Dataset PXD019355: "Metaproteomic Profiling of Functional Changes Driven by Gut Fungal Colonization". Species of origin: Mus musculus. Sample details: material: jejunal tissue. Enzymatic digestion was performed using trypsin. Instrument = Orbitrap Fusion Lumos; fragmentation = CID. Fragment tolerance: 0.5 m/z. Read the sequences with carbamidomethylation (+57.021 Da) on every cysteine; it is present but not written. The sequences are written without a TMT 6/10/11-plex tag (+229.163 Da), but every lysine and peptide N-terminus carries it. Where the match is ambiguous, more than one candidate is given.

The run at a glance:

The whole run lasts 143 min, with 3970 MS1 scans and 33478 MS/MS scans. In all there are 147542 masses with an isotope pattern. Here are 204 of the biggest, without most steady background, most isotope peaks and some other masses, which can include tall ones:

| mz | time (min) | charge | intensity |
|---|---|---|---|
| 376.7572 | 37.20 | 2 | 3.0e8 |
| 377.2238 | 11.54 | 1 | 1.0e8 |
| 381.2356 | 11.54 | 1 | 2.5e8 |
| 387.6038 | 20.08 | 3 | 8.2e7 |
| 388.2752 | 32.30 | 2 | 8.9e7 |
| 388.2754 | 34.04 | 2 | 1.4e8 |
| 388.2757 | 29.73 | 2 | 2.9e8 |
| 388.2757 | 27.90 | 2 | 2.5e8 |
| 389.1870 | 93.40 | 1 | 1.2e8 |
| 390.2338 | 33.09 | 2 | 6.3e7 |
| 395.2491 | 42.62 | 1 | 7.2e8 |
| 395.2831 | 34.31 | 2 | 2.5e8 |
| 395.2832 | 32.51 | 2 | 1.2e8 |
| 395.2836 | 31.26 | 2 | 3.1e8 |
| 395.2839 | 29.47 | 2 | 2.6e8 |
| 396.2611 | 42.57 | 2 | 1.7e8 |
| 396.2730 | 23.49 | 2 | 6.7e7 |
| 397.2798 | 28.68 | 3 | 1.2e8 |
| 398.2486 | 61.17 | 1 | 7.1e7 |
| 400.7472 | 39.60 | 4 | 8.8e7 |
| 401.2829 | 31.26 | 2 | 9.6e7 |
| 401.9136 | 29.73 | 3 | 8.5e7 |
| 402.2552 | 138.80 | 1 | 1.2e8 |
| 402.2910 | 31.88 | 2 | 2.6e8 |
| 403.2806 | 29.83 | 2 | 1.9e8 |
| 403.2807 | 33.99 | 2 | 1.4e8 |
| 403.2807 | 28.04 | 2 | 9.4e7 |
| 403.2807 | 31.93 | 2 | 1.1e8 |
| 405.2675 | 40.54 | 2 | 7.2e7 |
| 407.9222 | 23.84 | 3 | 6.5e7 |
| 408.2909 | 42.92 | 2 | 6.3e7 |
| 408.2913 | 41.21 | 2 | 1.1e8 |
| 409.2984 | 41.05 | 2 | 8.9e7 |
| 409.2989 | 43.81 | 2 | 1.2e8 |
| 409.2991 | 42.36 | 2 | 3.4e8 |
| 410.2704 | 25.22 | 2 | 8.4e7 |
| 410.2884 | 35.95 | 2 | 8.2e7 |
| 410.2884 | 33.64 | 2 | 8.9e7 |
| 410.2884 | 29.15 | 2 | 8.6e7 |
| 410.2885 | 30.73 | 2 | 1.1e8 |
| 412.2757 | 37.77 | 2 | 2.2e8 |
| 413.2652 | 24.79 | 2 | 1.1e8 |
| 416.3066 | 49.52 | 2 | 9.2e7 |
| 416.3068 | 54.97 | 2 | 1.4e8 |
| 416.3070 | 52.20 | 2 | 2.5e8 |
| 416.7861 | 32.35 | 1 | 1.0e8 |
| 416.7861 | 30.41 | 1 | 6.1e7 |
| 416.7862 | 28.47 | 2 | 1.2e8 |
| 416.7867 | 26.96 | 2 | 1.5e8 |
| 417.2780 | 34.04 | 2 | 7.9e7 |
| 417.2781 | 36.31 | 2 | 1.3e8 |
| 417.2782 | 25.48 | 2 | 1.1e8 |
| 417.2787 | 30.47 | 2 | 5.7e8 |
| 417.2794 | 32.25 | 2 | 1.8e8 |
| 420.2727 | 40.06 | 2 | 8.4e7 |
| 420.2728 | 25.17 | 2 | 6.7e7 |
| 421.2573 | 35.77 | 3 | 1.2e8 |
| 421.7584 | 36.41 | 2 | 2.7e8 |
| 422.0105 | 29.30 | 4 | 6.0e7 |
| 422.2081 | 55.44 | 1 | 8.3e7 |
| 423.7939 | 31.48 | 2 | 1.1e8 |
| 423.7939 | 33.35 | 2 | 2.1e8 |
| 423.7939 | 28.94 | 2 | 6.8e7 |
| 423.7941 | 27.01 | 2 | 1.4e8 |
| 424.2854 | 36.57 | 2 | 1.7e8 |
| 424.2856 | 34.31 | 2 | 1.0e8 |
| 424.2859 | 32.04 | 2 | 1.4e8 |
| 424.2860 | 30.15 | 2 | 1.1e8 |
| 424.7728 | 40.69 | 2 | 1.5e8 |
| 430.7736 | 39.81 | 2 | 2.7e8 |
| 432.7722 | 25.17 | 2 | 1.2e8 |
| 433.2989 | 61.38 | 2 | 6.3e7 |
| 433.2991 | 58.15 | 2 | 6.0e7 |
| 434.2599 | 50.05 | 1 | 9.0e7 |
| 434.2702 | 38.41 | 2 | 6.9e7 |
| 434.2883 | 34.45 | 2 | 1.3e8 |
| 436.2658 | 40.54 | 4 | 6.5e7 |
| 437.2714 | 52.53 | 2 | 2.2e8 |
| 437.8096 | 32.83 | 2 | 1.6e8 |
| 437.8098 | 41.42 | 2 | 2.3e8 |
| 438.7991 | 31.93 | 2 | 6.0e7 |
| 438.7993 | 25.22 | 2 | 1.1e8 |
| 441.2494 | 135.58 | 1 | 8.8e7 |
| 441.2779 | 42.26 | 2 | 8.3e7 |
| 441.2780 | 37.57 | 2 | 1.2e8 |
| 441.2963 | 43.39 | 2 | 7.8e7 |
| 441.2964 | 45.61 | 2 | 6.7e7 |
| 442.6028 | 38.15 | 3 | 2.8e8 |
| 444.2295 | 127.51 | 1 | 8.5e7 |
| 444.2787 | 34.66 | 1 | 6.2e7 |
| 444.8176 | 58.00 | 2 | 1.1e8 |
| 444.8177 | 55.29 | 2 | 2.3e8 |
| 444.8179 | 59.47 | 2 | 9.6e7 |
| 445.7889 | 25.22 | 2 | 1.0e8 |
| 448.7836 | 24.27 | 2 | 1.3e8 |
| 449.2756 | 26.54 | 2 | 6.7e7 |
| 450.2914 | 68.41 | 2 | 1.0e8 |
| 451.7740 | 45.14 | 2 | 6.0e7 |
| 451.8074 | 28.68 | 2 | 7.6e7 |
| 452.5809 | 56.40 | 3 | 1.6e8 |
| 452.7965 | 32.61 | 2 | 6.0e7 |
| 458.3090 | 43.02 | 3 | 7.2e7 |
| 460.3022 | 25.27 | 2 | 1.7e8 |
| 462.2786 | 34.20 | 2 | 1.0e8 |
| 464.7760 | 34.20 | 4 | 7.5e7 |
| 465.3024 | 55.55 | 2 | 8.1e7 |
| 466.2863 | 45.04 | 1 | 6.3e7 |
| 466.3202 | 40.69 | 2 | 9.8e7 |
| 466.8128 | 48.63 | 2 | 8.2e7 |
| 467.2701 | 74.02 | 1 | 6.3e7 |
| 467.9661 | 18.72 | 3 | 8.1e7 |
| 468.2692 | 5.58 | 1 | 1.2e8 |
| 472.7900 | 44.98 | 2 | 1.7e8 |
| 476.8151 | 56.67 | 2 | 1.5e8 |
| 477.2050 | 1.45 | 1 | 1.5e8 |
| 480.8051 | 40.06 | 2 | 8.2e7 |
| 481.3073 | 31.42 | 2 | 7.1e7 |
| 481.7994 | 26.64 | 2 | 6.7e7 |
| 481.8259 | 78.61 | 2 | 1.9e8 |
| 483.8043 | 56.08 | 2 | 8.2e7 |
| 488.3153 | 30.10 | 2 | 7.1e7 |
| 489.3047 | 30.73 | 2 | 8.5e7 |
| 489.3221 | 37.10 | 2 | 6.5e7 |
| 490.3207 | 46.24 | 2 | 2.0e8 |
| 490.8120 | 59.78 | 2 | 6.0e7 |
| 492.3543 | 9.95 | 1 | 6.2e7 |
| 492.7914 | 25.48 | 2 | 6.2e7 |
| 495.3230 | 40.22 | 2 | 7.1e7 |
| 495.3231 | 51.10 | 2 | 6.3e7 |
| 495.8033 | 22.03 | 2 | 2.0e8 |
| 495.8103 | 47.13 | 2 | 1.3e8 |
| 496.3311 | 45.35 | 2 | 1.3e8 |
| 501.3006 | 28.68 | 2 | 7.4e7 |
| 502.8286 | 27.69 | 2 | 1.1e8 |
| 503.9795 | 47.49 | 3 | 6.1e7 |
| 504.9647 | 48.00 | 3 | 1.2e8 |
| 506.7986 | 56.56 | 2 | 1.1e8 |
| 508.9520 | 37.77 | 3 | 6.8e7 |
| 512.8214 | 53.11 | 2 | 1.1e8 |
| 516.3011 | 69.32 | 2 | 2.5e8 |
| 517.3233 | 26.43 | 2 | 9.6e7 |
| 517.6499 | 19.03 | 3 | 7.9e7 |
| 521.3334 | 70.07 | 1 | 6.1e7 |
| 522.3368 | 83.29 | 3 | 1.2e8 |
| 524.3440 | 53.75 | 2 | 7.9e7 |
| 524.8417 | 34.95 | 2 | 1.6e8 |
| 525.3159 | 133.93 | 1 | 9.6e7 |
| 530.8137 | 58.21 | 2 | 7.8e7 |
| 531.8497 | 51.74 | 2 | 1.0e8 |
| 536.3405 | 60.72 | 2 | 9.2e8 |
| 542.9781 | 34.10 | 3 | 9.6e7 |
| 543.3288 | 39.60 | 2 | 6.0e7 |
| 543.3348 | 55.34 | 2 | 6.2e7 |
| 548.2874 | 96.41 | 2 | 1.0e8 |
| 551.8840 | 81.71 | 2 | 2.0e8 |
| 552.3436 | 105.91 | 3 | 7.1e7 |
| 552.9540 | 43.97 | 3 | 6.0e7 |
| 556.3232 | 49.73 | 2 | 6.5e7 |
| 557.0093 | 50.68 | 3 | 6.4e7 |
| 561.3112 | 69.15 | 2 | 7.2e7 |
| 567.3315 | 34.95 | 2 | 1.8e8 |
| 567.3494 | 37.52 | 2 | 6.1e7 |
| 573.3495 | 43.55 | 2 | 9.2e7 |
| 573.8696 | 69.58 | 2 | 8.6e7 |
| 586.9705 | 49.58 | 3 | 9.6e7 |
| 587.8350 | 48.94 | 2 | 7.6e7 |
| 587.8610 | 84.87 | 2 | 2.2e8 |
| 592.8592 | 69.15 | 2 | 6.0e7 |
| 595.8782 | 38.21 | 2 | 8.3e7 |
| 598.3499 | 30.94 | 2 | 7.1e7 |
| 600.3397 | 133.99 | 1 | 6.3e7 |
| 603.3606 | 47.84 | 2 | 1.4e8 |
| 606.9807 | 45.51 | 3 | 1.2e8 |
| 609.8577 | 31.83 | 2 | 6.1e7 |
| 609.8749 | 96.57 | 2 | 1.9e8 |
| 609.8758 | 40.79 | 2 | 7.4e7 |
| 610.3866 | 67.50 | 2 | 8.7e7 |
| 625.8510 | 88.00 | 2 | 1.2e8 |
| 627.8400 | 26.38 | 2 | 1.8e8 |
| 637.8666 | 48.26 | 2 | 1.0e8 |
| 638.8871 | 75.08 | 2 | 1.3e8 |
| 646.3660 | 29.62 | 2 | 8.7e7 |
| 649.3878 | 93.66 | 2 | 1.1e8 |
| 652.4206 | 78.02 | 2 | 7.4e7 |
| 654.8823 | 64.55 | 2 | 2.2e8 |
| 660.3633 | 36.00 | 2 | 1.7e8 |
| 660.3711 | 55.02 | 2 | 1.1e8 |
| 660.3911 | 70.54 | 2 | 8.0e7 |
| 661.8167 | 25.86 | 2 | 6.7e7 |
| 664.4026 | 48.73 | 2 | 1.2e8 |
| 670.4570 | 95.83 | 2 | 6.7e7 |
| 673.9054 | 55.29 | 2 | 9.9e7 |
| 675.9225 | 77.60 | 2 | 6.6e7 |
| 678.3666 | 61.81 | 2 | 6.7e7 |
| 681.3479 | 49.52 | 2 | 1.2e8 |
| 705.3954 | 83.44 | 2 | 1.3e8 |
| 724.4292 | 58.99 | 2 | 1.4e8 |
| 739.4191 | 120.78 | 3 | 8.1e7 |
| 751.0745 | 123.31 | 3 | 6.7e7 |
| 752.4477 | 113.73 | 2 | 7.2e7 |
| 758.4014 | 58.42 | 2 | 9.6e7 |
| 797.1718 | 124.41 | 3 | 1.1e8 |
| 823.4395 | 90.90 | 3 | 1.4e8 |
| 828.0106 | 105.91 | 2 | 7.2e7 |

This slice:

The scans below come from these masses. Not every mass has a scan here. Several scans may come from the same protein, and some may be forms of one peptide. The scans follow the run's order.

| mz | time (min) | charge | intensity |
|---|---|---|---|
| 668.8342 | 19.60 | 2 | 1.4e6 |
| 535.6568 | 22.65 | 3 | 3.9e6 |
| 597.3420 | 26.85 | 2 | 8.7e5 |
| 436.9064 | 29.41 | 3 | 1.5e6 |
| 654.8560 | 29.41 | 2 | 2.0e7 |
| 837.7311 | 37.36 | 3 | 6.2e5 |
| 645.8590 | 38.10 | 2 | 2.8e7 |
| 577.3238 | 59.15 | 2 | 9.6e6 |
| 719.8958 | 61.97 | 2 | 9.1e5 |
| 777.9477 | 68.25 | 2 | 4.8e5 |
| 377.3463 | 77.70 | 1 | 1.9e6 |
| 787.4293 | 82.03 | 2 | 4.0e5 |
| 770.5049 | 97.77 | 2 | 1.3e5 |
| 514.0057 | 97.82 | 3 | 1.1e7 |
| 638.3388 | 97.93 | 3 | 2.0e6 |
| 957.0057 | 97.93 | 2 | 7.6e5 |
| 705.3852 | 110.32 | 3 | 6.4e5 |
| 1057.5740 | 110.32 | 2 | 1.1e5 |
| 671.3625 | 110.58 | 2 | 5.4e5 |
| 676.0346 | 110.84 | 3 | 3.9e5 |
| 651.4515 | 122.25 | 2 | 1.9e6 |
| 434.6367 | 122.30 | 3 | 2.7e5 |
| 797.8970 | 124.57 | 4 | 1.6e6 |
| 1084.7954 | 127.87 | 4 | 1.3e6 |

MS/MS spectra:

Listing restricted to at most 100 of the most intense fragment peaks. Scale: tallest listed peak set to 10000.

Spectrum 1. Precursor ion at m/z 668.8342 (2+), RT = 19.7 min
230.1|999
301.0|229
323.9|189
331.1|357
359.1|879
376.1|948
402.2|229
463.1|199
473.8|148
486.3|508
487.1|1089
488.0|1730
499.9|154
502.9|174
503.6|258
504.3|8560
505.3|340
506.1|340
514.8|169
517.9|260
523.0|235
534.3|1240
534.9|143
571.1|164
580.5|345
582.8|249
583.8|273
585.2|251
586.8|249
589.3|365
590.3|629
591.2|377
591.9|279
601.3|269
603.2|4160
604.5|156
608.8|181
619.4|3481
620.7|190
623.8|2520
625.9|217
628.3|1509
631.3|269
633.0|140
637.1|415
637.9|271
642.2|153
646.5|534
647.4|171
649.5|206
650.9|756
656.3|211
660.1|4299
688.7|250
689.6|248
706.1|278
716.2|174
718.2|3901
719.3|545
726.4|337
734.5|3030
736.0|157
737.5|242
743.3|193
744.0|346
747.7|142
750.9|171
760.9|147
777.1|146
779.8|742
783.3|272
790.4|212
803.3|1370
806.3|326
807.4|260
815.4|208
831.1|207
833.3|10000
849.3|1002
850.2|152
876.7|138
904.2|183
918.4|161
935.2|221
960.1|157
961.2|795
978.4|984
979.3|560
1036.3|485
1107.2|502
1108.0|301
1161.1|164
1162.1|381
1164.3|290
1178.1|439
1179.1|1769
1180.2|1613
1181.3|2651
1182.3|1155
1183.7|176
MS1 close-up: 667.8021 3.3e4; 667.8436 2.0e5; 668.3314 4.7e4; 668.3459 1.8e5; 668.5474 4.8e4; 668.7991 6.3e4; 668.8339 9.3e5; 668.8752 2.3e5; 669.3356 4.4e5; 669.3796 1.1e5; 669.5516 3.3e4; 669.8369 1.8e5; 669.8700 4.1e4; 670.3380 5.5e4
Interpreted peaks:
376.1 y1 +K
504.3 y2 +Q
619.4 y3 +D
734.5 y4 +D
849.3 y5 +D
978.4 y6 +E
359.1 b1 +E
488.0 b2 +E
603.2 b3 +D
718.2 b4 +D
833.3 b5 +D
486.3 y2-18
487.1 y2-17
601.3 y3-18
585.2 b3-18
331.1 a1
660.1 parent-18^2
505.3 y2 M+1
719.3 b4 M+1
850.2 y5 M+1
979.3 y6 M+1
Assignment: EEDDDQK
How sure: high
Protein: Protein disulfide-isomerase (P4hb, P09103)

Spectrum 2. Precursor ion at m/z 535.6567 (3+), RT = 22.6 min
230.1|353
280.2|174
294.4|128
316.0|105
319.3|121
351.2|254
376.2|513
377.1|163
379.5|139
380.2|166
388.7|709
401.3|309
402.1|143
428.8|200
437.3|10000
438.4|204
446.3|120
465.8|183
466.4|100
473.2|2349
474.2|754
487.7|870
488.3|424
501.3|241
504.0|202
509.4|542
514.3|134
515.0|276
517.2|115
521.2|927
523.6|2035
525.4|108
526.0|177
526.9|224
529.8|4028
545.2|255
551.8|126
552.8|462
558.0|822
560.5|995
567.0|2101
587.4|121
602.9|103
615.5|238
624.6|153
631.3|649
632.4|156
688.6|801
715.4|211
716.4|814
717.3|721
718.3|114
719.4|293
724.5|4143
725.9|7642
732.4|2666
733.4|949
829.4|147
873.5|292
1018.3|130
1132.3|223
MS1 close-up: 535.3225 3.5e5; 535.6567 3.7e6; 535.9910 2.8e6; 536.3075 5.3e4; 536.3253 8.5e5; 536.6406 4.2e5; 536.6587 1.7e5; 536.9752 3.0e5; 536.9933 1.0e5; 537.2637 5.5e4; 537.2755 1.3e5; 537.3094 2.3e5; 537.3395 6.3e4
Interpreted peaks:
376.2 y1 +K
473.2 y2 +P
560.5 y3 +S
631.3 y4 +A
732.4 y5 +T
351.2 b2^2 +KN
873.5 b4 +GD
437.3 b4^2
487.7 b5^2 +T
523.6 b6^2 +A
567.0 b7^2 +S
615.5 b8^2 +P
715.4 y5-17
558.0 b7-18^2
529.8 parent-18^3
377.1 y1 M+1
474.2 y2 M+1
632.4 y4 M+1
733.4 y5 M+1
Assignment: KNGDTASPK
How sure: high
Protein: Protein disulfide-isomerase (P4hb, P09103)

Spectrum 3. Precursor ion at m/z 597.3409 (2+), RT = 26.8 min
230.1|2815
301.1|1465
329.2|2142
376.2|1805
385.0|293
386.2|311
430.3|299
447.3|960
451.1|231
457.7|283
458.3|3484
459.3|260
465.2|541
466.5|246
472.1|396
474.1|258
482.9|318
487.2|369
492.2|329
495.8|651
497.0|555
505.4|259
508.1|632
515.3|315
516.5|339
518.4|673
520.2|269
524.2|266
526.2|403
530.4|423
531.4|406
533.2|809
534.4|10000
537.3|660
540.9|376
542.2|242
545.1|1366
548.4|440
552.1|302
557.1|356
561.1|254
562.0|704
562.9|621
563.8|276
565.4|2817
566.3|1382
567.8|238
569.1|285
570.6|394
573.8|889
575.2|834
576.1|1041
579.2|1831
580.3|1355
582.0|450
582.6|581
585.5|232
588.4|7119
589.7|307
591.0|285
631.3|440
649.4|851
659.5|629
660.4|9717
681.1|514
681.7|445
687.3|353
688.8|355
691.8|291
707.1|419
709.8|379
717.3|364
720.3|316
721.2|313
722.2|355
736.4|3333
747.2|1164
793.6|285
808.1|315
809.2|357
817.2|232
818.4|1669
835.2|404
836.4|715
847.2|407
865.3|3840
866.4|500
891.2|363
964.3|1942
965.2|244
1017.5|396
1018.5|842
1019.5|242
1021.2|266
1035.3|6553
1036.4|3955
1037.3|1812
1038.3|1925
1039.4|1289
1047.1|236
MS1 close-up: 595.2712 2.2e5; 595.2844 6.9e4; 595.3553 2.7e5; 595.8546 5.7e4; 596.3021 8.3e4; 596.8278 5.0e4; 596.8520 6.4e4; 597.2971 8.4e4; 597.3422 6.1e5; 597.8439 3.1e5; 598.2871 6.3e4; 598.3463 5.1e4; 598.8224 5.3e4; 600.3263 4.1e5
Interpreted peaks:
376.2 y1 +K
447.3 y2 +A
534.4 y3 +S
649.4 y4 +D
736.4 y5 +S
865.3 y6 +E
329.2 b1 +V
458.3 b2 +E
545.1 b3 +S
660.4 b4 +D
747.2 b5 +S
818.4 b6 +A
631.3 y4-18
301.1 a1
588.4 parent-18^2
459.3 b2 M+1
866.4 y6 M+1
Assignment: VESDSAK
How sure: high
Protein: Protein disulfide-isomerase (P4hb, P09103)

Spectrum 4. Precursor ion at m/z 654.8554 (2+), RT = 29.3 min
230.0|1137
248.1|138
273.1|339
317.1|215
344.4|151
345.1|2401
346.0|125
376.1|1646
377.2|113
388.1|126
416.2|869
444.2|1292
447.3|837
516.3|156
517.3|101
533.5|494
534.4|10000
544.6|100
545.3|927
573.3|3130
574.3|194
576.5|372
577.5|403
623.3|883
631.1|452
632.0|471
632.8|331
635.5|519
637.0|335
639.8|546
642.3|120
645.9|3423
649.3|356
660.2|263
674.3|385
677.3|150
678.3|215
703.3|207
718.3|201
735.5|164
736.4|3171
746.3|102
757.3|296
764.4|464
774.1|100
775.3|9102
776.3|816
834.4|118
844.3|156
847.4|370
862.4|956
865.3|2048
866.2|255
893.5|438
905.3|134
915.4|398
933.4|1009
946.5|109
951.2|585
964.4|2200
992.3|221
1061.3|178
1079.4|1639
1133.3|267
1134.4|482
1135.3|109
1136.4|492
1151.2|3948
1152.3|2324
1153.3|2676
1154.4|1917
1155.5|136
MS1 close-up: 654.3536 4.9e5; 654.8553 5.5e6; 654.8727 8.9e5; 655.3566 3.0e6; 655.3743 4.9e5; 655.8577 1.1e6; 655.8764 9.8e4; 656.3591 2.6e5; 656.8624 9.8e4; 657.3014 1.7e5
Compared with scan 3, the neutral mass is about 115.03 Da heavier. Shared peaks include that scan's y1, y2, y3, y4, y5 and y6. Moved by the same mass: that scan's b1 to 444.2 (b2 here), b2 to 573.3 (b3 here), b3 to 660.2 (b4 here), b4 to 775.3 (b5 here), b5 to 862.4 (b6 here).
Interpreted peaks:
376.1 y1 +K
447.3 y2 +A
534.4 y3 +S
649.3 y4 +D
736.4 y5 +S
865.3 y6 +E
964.4 y7 +V
345.1 b1 +D
444.2 b2 +V
573.3 b3 +E
660.2 b4 +S
775.3 b5 +D
862.4 b6 +S
933.4 b7 +A
718.3 y5-18
847.4 y6-18
757.3 b5-18
915.4 b7-18
317.1 a1
416.2 a2
545.3 a3
645.9 parent-18^2
377.2 y1 M+1
574.3 b3 M+1
776.3 b5 M+1
866.2 y6 M+1
Assignment: DVESDSAK
How sure: high
Protein: Protein disulfide-isomerase (P4hb, P09103)

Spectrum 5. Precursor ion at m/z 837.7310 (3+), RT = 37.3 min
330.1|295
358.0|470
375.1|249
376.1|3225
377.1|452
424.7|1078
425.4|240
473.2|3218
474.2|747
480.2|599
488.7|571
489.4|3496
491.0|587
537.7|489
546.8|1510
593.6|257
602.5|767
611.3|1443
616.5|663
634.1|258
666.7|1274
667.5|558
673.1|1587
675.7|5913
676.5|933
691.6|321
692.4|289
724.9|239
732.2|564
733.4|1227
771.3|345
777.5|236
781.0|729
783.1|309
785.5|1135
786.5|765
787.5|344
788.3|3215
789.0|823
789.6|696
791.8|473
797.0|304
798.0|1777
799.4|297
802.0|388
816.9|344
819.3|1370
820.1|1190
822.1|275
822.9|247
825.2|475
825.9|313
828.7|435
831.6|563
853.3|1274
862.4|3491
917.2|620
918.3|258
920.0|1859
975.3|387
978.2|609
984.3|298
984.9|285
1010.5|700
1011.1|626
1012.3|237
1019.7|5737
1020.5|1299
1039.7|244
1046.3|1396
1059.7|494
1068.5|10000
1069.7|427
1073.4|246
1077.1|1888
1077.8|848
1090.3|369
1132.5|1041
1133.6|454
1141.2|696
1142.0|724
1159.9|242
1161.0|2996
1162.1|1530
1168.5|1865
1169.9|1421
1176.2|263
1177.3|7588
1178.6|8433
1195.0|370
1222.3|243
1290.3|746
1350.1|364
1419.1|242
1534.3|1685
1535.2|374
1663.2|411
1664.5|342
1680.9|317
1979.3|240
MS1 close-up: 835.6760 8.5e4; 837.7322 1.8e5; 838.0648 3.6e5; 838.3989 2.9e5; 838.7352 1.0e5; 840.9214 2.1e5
Interpreted peaks:
376.1 y1 +K
491.0 y2 +D
424.7 y3^2 +K
546.8 y5^2 +DE
611.3 y6^2 +E
675.7 y7^2 +E
733.4 y8^2 +D
798.0 y9^2 +E
862.4 y10^2 +E
920.0 y11^2 +D
984.3 y12^2 +E
1019.7 y13^2 +A
1077.1 y14^2 +D
358.0 b1 +Q
473.2 b2 +D
673.1 b4 +AE
788.3 b5 +D
917.2 b6 +E
1046.3 b7 +E
1290.3 b9 +DE
1534.3 b11 +ED
1068.5 b14^2 +EKD
666.7 y7-18^2
789.0 y9-18^2
853.3 y10-18^2
330.1 a1
489.4 y8^3 or y4^2
377.1 y1 M+1
474.2 b2 M+1
918.3 b6 M+1
1535.2 b11 M+1
Assignment: QDAEDEEDEEDEKDK
How sure: high
Protein: Nuclear migration protein nudC (Nudc, O35685)

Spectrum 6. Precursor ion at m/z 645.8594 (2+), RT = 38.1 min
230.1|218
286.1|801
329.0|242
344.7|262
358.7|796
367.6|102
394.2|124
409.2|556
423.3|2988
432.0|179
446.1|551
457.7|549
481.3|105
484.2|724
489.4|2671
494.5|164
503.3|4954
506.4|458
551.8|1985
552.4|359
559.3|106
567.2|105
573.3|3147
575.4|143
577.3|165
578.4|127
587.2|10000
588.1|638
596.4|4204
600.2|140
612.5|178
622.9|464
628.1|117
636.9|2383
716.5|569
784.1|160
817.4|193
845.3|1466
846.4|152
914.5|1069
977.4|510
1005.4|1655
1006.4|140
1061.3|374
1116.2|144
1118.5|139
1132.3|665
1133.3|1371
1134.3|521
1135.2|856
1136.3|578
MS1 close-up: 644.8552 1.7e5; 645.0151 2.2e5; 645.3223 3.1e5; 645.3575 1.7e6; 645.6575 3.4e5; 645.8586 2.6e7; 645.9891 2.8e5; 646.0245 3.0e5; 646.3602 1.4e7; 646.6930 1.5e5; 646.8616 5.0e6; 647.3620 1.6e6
Interpreted peaks:
286.1 y3 +PAV
446.1 y4 +C
587.2 b1 +K
716.5 b2 +E
845.3 b3 +E
1005.4 b4 +C
503.3 b4^2
551.8 b5^2 +P
977.4 a4
636.9 parent-18^2
588.1 b1 M+1
846.4 b3 M+1
1006.4 b4 M+1
Assignment: KEECPAV
How sure: fairly high
Protein: Protein disulfide-isomerase (P4hb, P09103)

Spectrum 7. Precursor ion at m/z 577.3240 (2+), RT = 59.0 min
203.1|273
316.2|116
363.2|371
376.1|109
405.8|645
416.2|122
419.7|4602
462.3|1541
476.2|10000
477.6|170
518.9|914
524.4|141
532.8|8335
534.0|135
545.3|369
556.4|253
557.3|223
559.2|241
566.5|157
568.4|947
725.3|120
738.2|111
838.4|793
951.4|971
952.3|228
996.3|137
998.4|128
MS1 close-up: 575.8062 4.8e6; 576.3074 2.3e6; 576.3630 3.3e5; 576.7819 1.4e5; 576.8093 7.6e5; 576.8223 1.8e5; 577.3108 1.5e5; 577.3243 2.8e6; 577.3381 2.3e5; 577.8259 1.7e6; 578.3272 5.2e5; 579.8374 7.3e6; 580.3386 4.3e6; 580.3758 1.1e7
Interpreted peaks:
203.1 y2 +IA
316.2 y3 +I
725.3 b4
363.2 b4^2
838.4 b5 +I
419.7 b5^2
951.4 b6 +I
476.2 b6^2
532.8 b7^2 +I
568.4 parent-18^2
952.3 b6 M+1
Assignment: DHENIIIA
How sure: high
Protein: Protein disulfide-isomerase (P4hb, P09103)

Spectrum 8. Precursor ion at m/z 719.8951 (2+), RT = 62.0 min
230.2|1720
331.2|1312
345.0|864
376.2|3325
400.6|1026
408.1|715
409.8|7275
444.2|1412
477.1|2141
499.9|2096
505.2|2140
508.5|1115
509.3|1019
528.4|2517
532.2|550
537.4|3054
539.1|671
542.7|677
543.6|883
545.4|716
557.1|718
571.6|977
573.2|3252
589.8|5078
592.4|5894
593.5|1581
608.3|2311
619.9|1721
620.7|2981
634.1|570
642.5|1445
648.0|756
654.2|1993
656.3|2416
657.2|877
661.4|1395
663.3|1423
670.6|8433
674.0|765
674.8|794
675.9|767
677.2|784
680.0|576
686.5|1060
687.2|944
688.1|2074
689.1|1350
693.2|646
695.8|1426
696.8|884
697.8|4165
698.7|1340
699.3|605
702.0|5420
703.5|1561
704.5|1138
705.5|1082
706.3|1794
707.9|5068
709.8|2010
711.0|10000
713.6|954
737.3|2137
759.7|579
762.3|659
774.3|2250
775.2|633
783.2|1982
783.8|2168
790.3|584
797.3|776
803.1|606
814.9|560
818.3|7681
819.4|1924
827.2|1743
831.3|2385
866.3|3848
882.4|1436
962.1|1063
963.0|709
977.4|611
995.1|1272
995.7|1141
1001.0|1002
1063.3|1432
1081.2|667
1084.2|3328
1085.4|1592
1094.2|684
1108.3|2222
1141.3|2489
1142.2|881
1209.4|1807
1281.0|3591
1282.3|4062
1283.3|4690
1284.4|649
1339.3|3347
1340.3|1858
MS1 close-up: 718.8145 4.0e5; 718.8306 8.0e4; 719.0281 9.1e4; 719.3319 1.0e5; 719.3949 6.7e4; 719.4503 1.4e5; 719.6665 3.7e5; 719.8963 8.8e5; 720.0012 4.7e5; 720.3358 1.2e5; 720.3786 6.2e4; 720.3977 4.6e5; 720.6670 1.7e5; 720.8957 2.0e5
Interpreted peaks:
376.2 y1 +K
477.1 y2 +T
608.3 y3 +M
737.3 y4 +E
866.3 y5 +E
331.2 b1 +T
444.2 b2 +L
573.2 b3 +E
831.3 b5 +EE
1063.3 b7 +MT
977.4 y6-18
711.0 parent-18^2
Assignment: TLEEEMTK
How sure: high
Protein: Protein disulfide-isomerase (P4hb, P09103)

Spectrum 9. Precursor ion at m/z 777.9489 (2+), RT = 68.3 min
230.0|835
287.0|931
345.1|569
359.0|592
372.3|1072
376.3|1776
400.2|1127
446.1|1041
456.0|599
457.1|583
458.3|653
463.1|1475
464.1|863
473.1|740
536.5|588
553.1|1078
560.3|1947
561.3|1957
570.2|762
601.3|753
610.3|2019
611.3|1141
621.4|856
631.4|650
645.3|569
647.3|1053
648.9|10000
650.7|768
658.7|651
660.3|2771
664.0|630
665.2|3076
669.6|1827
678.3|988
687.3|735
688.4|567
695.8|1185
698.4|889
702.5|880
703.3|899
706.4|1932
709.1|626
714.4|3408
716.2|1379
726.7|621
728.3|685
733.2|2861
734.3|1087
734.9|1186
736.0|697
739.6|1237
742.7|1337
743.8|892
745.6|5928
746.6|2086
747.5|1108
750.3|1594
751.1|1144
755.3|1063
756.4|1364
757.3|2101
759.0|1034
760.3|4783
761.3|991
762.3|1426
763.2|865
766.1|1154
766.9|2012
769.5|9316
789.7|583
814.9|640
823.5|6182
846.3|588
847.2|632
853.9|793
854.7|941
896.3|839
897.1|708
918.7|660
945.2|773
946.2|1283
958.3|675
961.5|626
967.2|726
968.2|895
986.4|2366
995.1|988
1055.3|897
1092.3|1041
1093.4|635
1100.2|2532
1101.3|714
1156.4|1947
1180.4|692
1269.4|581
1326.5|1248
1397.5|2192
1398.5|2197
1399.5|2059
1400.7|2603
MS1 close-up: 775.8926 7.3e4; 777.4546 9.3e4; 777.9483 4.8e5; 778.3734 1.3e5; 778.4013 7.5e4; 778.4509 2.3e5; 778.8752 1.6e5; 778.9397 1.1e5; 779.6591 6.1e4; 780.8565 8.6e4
Interpreted peaks:
376.3 y1 +K
463.1 y2 +S
610.3 y3 +F
400.2 b2 +GI
702.5 b5 +TSN
372.3 a2
560.3 a4
Assignment: GITSNSGVFSK
How sure: fairly high
Protein: Protein disulfide-isomerase (P4hb, P09103)

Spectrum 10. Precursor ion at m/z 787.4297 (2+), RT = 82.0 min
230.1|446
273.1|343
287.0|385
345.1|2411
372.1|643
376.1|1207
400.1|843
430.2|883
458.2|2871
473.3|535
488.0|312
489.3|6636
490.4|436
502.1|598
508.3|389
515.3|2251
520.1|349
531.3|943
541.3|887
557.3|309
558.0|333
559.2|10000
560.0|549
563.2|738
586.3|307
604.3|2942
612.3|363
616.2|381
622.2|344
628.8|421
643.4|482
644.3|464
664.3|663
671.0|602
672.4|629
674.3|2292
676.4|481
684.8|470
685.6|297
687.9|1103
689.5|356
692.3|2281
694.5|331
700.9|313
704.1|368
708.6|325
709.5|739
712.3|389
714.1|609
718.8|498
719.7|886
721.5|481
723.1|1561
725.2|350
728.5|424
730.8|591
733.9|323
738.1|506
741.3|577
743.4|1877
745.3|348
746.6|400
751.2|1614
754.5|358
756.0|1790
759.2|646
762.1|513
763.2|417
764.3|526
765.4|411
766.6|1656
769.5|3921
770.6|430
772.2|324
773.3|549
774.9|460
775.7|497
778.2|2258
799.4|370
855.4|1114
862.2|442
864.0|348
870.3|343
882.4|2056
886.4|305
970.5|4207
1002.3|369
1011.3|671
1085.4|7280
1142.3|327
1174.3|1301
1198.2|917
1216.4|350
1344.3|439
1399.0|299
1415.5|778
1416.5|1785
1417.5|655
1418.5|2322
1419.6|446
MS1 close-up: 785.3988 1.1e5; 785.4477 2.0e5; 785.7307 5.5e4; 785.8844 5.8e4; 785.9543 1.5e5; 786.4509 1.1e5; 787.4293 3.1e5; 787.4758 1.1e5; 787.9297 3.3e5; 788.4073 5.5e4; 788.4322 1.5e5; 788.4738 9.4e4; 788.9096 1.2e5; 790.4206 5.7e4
Interpreted peaks:
376.1 y1 +K
489.3 y2 +L
604.3 y3 +D
882.4 y5 +YD
400.1 b2 +GL
563.2 b3 +Y
692.3 b4 +E
855.4 b5 +Y
970.5 b6 +D
1085.4 b7 +D
674.3 b4-18
664.3 a4
778.2 parent-18^2
490.4 y2 M+1
Assignment: GLYEYDDLK
How sure: high
Protein: Cytosol aminopeptidase (Lap3, Q9CPY7)

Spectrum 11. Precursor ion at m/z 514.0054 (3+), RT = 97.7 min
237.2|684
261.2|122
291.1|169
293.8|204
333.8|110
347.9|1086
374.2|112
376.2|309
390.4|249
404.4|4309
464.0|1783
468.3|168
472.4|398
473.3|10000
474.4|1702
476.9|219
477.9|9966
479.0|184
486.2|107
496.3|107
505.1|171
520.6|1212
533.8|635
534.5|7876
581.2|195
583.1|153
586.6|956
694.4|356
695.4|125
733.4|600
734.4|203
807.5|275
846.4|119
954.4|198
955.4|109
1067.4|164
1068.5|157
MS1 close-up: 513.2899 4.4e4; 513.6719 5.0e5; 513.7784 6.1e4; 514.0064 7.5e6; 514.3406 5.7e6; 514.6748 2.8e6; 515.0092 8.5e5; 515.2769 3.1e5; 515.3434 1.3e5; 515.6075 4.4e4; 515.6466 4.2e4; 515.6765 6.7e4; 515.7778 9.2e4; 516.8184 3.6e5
Interpreted peaks:
376.2 y1 +K
473.3 y2 +P
237.2 y2^2
586.6 y3 +L
293.8 y3^2
733.4 y4 +F
694.4 b4
347.9 b4^2
807.5 b5 +L
404.4 b5^2
477.9 b6^2 +F
534.5 b7^2 +L
474.4 y2 M+1
695.4 b4 M+1
734.4 y4 M+1
Assignment: THILLFLPK
How sure: high
Protein: Protein disulfide-isomerase (P4hb, P09103)

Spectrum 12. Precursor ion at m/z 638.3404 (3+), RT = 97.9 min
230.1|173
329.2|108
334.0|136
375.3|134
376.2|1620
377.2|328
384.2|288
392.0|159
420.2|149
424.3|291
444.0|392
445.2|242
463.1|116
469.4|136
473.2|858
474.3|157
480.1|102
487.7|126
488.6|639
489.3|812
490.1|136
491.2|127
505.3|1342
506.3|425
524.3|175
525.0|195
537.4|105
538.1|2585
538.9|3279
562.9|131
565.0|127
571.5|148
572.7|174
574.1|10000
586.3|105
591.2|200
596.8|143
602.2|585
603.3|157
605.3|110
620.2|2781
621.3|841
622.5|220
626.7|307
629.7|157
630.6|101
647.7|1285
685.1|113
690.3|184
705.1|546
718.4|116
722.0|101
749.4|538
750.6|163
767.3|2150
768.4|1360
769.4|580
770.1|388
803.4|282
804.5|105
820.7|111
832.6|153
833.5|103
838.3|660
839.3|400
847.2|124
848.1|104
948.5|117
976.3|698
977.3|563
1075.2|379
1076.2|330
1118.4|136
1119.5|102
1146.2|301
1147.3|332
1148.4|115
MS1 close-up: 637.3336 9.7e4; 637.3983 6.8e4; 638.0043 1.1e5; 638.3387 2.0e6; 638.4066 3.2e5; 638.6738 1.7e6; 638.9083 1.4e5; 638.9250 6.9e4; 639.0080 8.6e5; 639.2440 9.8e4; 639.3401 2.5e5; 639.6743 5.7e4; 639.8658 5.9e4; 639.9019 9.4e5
Interpreted peaks:
376.2 y1 +K
505.3 y2 +E
620.2 y3 +D
767.3 y4 +F
384.2 y4^2
838.3 y5 +A
424.3 b6^2
976.3 b7 +E
488.6 b7^2
538.1 b8^2 +V
574.1 b9^2 +A
647.7 b10^2 +F
602.2 y3-18
377.2 y1 M+1
506.3 y2 M+1
603.3 y3-18 M+1
621.3 y3 M+1
768.4 y4 M+1
839.3 y5 M+1
Assignment: VGANFEEVAFDEK
How sure: high
Protein: Protein disulfide-isomerase (P4hb, P09103)

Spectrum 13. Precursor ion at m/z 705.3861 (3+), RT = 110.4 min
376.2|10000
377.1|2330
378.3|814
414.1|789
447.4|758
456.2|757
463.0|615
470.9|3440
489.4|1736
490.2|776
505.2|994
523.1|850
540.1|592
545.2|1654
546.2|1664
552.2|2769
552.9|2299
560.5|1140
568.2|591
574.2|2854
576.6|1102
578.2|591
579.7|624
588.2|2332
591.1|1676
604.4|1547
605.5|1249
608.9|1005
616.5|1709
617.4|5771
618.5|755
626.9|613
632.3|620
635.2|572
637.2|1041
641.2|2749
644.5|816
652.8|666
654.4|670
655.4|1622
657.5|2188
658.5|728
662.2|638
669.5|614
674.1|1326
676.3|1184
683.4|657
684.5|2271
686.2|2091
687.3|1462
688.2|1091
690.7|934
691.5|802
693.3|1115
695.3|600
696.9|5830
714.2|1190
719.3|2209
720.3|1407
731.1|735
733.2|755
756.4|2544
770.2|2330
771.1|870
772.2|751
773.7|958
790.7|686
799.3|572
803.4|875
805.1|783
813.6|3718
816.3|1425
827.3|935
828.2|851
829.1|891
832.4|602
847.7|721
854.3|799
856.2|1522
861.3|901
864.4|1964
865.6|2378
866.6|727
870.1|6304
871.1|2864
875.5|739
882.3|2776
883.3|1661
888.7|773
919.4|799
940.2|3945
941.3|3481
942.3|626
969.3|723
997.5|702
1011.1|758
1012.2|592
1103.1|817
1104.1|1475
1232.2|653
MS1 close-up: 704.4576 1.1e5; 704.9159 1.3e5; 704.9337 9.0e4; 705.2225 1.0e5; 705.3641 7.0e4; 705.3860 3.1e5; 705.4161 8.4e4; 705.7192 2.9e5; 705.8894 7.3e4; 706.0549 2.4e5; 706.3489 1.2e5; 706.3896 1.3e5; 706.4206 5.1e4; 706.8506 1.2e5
Against scan 10, the neutral mass is about 540.29 Da heavier. Shared peaks include scan 10's y1, y2, y3 and y5. Moved by the same mass: scan 10's b2 to 940.2 (b8 here).
Interpreted peaks:
376.2 y1 +K
489.4 y2 +L
604.4 y3 +D
719.3 y4 +D
882.3 y5 +Y
588.2 y7^2 +YE
644.5 y8^2 +L
657.5 b5
827.3 b7 +LG
414.1 b7^2
940.2 b8 +L
470.9 b8^2
552.2 b9^2 +Y
813.6 b13^2
870.1 b14^2 +L
864.4 y5-18
377.1 y1 M+1
490.2 y2 M+1
658.5 b5 M+1
883.3 y5 M+1
Assignment: AEGAVLGLYEYDDLK
How sure: high
Protein: Cytosol aminopeptidase (Lap3, Q9CPY7)

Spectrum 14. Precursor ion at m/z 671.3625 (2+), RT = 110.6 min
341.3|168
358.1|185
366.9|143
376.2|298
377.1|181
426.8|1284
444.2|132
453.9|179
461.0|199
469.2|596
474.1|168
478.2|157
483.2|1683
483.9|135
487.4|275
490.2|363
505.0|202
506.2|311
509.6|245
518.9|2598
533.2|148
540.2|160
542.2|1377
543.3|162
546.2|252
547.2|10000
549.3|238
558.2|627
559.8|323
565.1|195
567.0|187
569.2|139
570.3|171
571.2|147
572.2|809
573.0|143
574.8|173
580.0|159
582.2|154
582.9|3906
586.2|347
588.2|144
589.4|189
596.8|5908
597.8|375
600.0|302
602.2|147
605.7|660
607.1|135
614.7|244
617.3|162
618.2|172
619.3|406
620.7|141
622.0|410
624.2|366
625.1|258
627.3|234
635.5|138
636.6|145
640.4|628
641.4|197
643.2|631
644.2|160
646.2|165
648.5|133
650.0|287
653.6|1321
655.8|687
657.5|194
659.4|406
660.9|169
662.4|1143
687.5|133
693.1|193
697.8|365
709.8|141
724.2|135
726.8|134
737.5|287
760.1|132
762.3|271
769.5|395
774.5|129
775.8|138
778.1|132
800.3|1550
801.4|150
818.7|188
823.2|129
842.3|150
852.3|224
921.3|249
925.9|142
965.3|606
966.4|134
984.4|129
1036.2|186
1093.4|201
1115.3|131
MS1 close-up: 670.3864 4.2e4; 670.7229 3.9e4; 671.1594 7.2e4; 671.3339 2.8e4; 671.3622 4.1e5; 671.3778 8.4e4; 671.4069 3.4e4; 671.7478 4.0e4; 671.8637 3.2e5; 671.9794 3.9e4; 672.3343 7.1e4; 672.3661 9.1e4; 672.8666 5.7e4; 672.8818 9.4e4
Interpreted peaks:
490.2 y5
624.2 b3 +WAH
852.3 b5 +LD
426.8 b5^2
483.2 b6^2 +I
518.9 b7^2 +A
1093.4 b8 +G
547.2 b8^2
596.8 b9^2 +V
469.2 b2-18
662.4 parent-18^2
Assignment: WAHLDIAGVM
How sure: high
Protein: Cytosol aminopeptidase (Lap3, Q9CPY7)

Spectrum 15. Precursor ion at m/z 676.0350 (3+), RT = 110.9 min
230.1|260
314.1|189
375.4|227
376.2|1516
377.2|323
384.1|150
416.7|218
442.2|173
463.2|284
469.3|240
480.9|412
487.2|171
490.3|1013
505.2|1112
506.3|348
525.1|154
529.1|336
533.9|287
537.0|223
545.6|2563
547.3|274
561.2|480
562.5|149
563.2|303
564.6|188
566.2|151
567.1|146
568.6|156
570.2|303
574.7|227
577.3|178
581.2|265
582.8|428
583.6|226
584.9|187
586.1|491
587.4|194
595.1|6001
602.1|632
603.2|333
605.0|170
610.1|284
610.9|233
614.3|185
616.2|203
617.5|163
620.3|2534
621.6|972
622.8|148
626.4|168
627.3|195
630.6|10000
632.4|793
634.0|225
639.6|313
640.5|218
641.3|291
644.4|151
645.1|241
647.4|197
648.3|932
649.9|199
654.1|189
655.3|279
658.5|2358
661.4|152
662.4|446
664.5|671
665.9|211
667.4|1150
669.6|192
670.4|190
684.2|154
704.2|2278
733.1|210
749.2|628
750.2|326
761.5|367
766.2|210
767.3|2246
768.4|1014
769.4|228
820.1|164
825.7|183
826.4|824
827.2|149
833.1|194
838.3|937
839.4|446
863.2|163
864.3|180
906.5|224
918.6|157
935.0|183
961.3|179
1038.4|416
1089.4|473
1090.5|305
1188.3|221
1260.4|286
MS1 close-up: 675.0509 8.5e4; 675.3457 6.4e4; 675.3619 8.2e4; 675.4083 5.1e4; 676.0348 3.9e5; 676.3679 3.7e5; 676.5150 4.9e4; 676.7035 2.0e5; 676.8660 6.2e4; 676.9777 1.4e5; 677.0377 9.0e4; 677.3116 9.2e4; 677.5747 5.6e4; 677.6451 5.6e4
Relative to scan 12, the neutral mass is about 113.08 Da heavier. Recurring here: that scan's y1, y2, y3, y4 and y5. Moved by the same mass, divided by the ion's charge: that scan's b7^2 to 545.6 (b8^2 here), b8^2 to 595.1 (b9^2 here), b9^2 to 630.6 (b10^2 here), b10^2 to 704.2 (b11^2 here).
Interpreted peaks:
376.2 y1 +K
505.2 y2 +E
620.3 y3 +D
767.3 y4 +F
838.3 y5 +A
533.9 y7^2 +EV
545.6 b8^2
595.1 b9^2 +V
630.6 b10^2 +A
704.2 b11^2 +F
826.4 b13^2 +DE
667.4 b5-17
377.2 y1 M+1
506.3 y2 M+1
768.4 y4 M+1
839.4 y5 M+1
Assignment: LVGANFEEVAFDEK
How sure: high
Protein: Protein disulfide-isomerase (P4hb, P09103)

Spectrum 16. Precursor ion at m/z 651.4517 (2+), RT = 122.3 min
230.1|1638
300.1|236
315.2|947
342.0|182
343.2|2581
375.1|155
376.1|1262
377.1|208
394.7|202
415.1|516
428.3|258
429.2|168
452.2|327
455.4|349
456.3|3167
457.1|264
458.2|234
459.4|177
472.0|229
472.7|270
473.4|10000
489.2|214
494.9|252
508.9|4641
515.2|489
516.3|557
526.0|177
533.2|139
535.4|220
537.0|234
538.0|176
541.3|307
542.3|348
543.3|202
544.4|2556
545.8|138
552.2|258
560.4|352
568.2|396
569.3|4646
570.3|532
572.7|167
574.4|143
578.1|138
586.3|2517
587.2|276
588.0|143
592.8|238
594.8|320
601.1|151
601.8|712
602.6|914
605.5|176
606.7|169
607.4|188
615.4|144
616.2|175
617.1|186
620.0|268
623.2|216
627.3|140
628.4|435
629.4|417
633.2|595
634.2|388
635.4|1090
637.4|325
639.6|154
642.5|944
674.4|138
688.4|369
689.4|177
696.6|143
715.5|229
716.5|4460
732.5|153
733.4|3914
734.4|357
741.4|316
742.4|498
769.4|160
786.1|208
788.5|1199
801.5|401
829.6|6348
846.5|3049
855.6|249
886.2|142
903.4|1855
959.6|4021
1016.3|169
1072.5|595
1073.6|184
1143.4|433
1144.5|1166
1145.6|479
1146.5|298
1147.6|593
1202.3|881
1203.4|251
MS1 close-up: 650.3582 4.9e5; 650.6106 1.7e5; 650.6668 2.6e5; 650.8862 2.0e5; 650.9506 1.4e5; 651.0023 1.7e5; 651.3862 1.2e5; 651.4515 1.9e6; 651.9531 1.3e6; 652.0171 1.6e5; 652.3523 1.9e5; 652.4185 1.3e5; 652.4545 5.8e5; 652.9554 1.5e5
Against scan 11, the neutral mass is about 238.11 Da lighter. The peaks in common include scan 11's y1, y2, y3 and y4. Moved by the same mass: that scan's b4 to 456.3 (b2 here), b5 to 569.3 (b3 here).
Interpreted peaks:
376.1 y1 +K
473.4 y2 +P
586.3 y3 +L
733.4 y4 +F
846.5 y5 +L
959.6 y6 +L
343.2 b1 +I
456.3 b2 +L
569.3 b3 +L
716.5 b4 +F
829.6 b5 +L
315.2 a1
428.3 a2
541.3 a3
642.5 parent-18^2
377.1 y1 M+1
457.1 b2 M+1
570.3 b3 M+1
587.2 y3 M+1
734.4 y4 M+1
Assignment: ILLFLPK
How sure: high
Protein: Protein disulfide-isomerase (P4hb, P09103)

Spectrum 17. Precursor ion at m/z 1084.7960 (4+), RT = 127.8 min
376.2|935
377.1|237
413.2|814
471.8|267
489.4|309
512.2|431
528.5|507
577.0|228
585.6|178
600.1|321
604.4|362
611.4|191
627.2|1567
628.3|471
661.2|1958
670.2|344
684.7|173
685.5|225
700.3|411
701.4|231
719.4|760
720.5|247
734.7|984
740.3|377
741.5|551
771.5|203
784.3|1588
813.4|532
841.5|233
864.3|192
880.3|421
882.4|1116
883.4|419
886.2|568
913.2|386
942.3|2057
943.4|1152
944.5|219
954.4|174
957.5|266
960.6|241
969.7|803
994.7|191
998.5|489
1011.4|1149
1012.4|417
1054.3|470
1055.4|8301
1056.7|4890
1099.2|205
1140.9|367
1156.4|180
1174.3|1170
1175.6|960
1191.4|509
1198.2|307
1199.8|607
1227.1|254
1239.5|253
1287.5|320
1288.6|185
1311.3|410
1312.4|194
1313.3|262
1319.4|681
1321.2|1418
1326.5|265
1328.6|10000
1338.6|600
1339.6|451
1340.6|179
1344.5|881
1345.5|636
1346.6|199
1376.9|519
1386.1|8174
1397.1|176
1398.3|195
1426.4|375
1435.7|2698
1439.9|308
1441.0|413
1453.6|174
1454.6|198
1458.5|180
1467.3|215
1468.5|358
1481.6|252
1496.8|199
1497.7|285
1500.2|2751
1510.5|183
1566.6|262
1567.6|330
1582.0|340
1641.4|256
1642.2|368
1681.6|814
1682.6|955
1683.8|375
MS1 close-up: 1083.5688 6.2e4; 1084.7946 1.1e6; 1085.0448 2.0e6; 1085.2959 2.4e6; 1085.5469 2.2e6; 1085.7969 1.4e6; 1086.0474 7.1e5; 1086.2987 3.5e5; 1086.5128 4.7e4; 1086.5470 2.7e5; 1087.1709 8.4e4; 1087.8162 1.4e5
Against scan 13, this peptide measures about 2222.02 Da heavier. Recurring here: that scan's y1, y2, y3, y4 and y5.
Interpreted peaks:
376.2 y1 +K
489.4 y2 +L
604.4 y3 +D
719.4 y4 +D
882.4 y5 +Y
1011.4 y6 +E
1174.3 y7 +Y
1287.5 y8 +L
1344.5 y9 +G
1328.6 y23^2
1386.1 y24^2 +D
1641.4 y29^2
700.3 b4
813.4 b5 +L
942.3 b6 +E
1055.4 b7 +L
1239.5 b9 +PS
1338.6 b10 +V
734.7 b11^2 +E
1681.6 b13 +VD
377.1 y1 M+1
701.4 b4 M+1
720.5 y4 M+1
883.4 y5 M+1
943.4 b6 M+1
1012.4 y6 M+1
1288.6 y8 M+1
1339.6 b10 M+1
1345.5 y9 M+1
1682.6 b13 M+1
Assignment: QVQDLELPSVEVDPCGDAQAAAEGAVLGLYEYDDLK
How sure: high
Protein: Cytosol aminopeptidase (Lap3, Q9CPY7)

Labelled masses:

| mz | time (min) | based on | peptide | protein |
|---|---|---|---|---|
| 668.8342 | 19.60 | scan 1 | EEDDDQK | P4hb |
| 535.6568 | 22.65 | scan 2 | KNGDTASPK | P4hb |
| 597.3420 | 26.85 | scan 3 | VESDSAK | P4hb |
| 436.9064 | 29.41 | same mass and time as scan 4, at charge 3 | DVESDSAK | P4hb |
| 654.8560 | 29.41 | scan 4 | DVESDSAK | P4hb |
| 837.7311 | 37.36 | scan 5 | QDAEDEEDEEDEKDK | Nudc |
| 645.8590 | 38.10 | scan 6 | KEECPAV | P4hb |
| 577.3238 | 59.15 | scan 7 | DHENIIIA | P4hb |
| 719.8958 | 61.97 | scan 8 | TLEEEMTK | P4hb |
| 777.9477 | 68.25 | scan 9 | GITSNSGVFSK | P4hb |
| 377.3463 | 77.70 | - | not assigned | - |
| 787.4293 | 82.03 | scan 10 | GLYEYDDLK | Lap3 |
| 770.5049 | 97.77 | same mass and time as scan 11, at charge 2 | THILLFLPK | P4hb |
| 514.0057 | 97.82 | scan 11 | THILLFLPK | P4hb |
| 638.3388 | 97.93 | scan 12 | VGANFEEVAFDEK | P4hb |
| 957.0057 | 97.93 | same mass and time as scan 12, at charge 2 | VGANFEEVAFDEK | P4hb |
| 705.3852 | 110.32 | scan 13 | AEGAVLGLYEYDDLK | Lap3 |
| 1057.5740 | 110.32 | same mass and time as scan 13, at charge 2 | AEGAVLGLYEYDDLK | Lap3 |
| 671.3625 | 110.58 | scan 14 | WAHLDIAGVM | Lap3 |
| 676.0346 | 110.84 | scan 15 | LVGANFEEVAFDEK | P4hb |
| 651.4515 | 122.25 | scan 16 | ILLFLPK | P4hb |
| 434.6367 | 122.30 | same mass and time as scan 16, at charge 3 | ILLFLPK | P4hb |
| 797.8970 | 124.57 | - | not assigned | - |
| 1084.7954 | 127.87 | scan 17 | QVQDLELPSVEVDPCGDAQAAAEGAVLGLYEYDDLK | Lap3 |

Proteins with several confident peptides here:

- Scans 1, 2, 3, 4, 6, 7, 8, 9, 11, 12, 15 and 16: 12 peptides of Protein disulfide-isomerase (P4hb, P09103). These scans cover residues 108-116, 165-172, 187-197, 257-265, 311-317, 321-328, 374-387, 418-425 and 497-503 of its 509 residues.
- Scans 10, 13, 14 and 17: 4 peptides of Cytosol aminopeptidase (Lap3, Q9CPY7). These scans cover residues 131-166 and 477-486 of its 519 residues.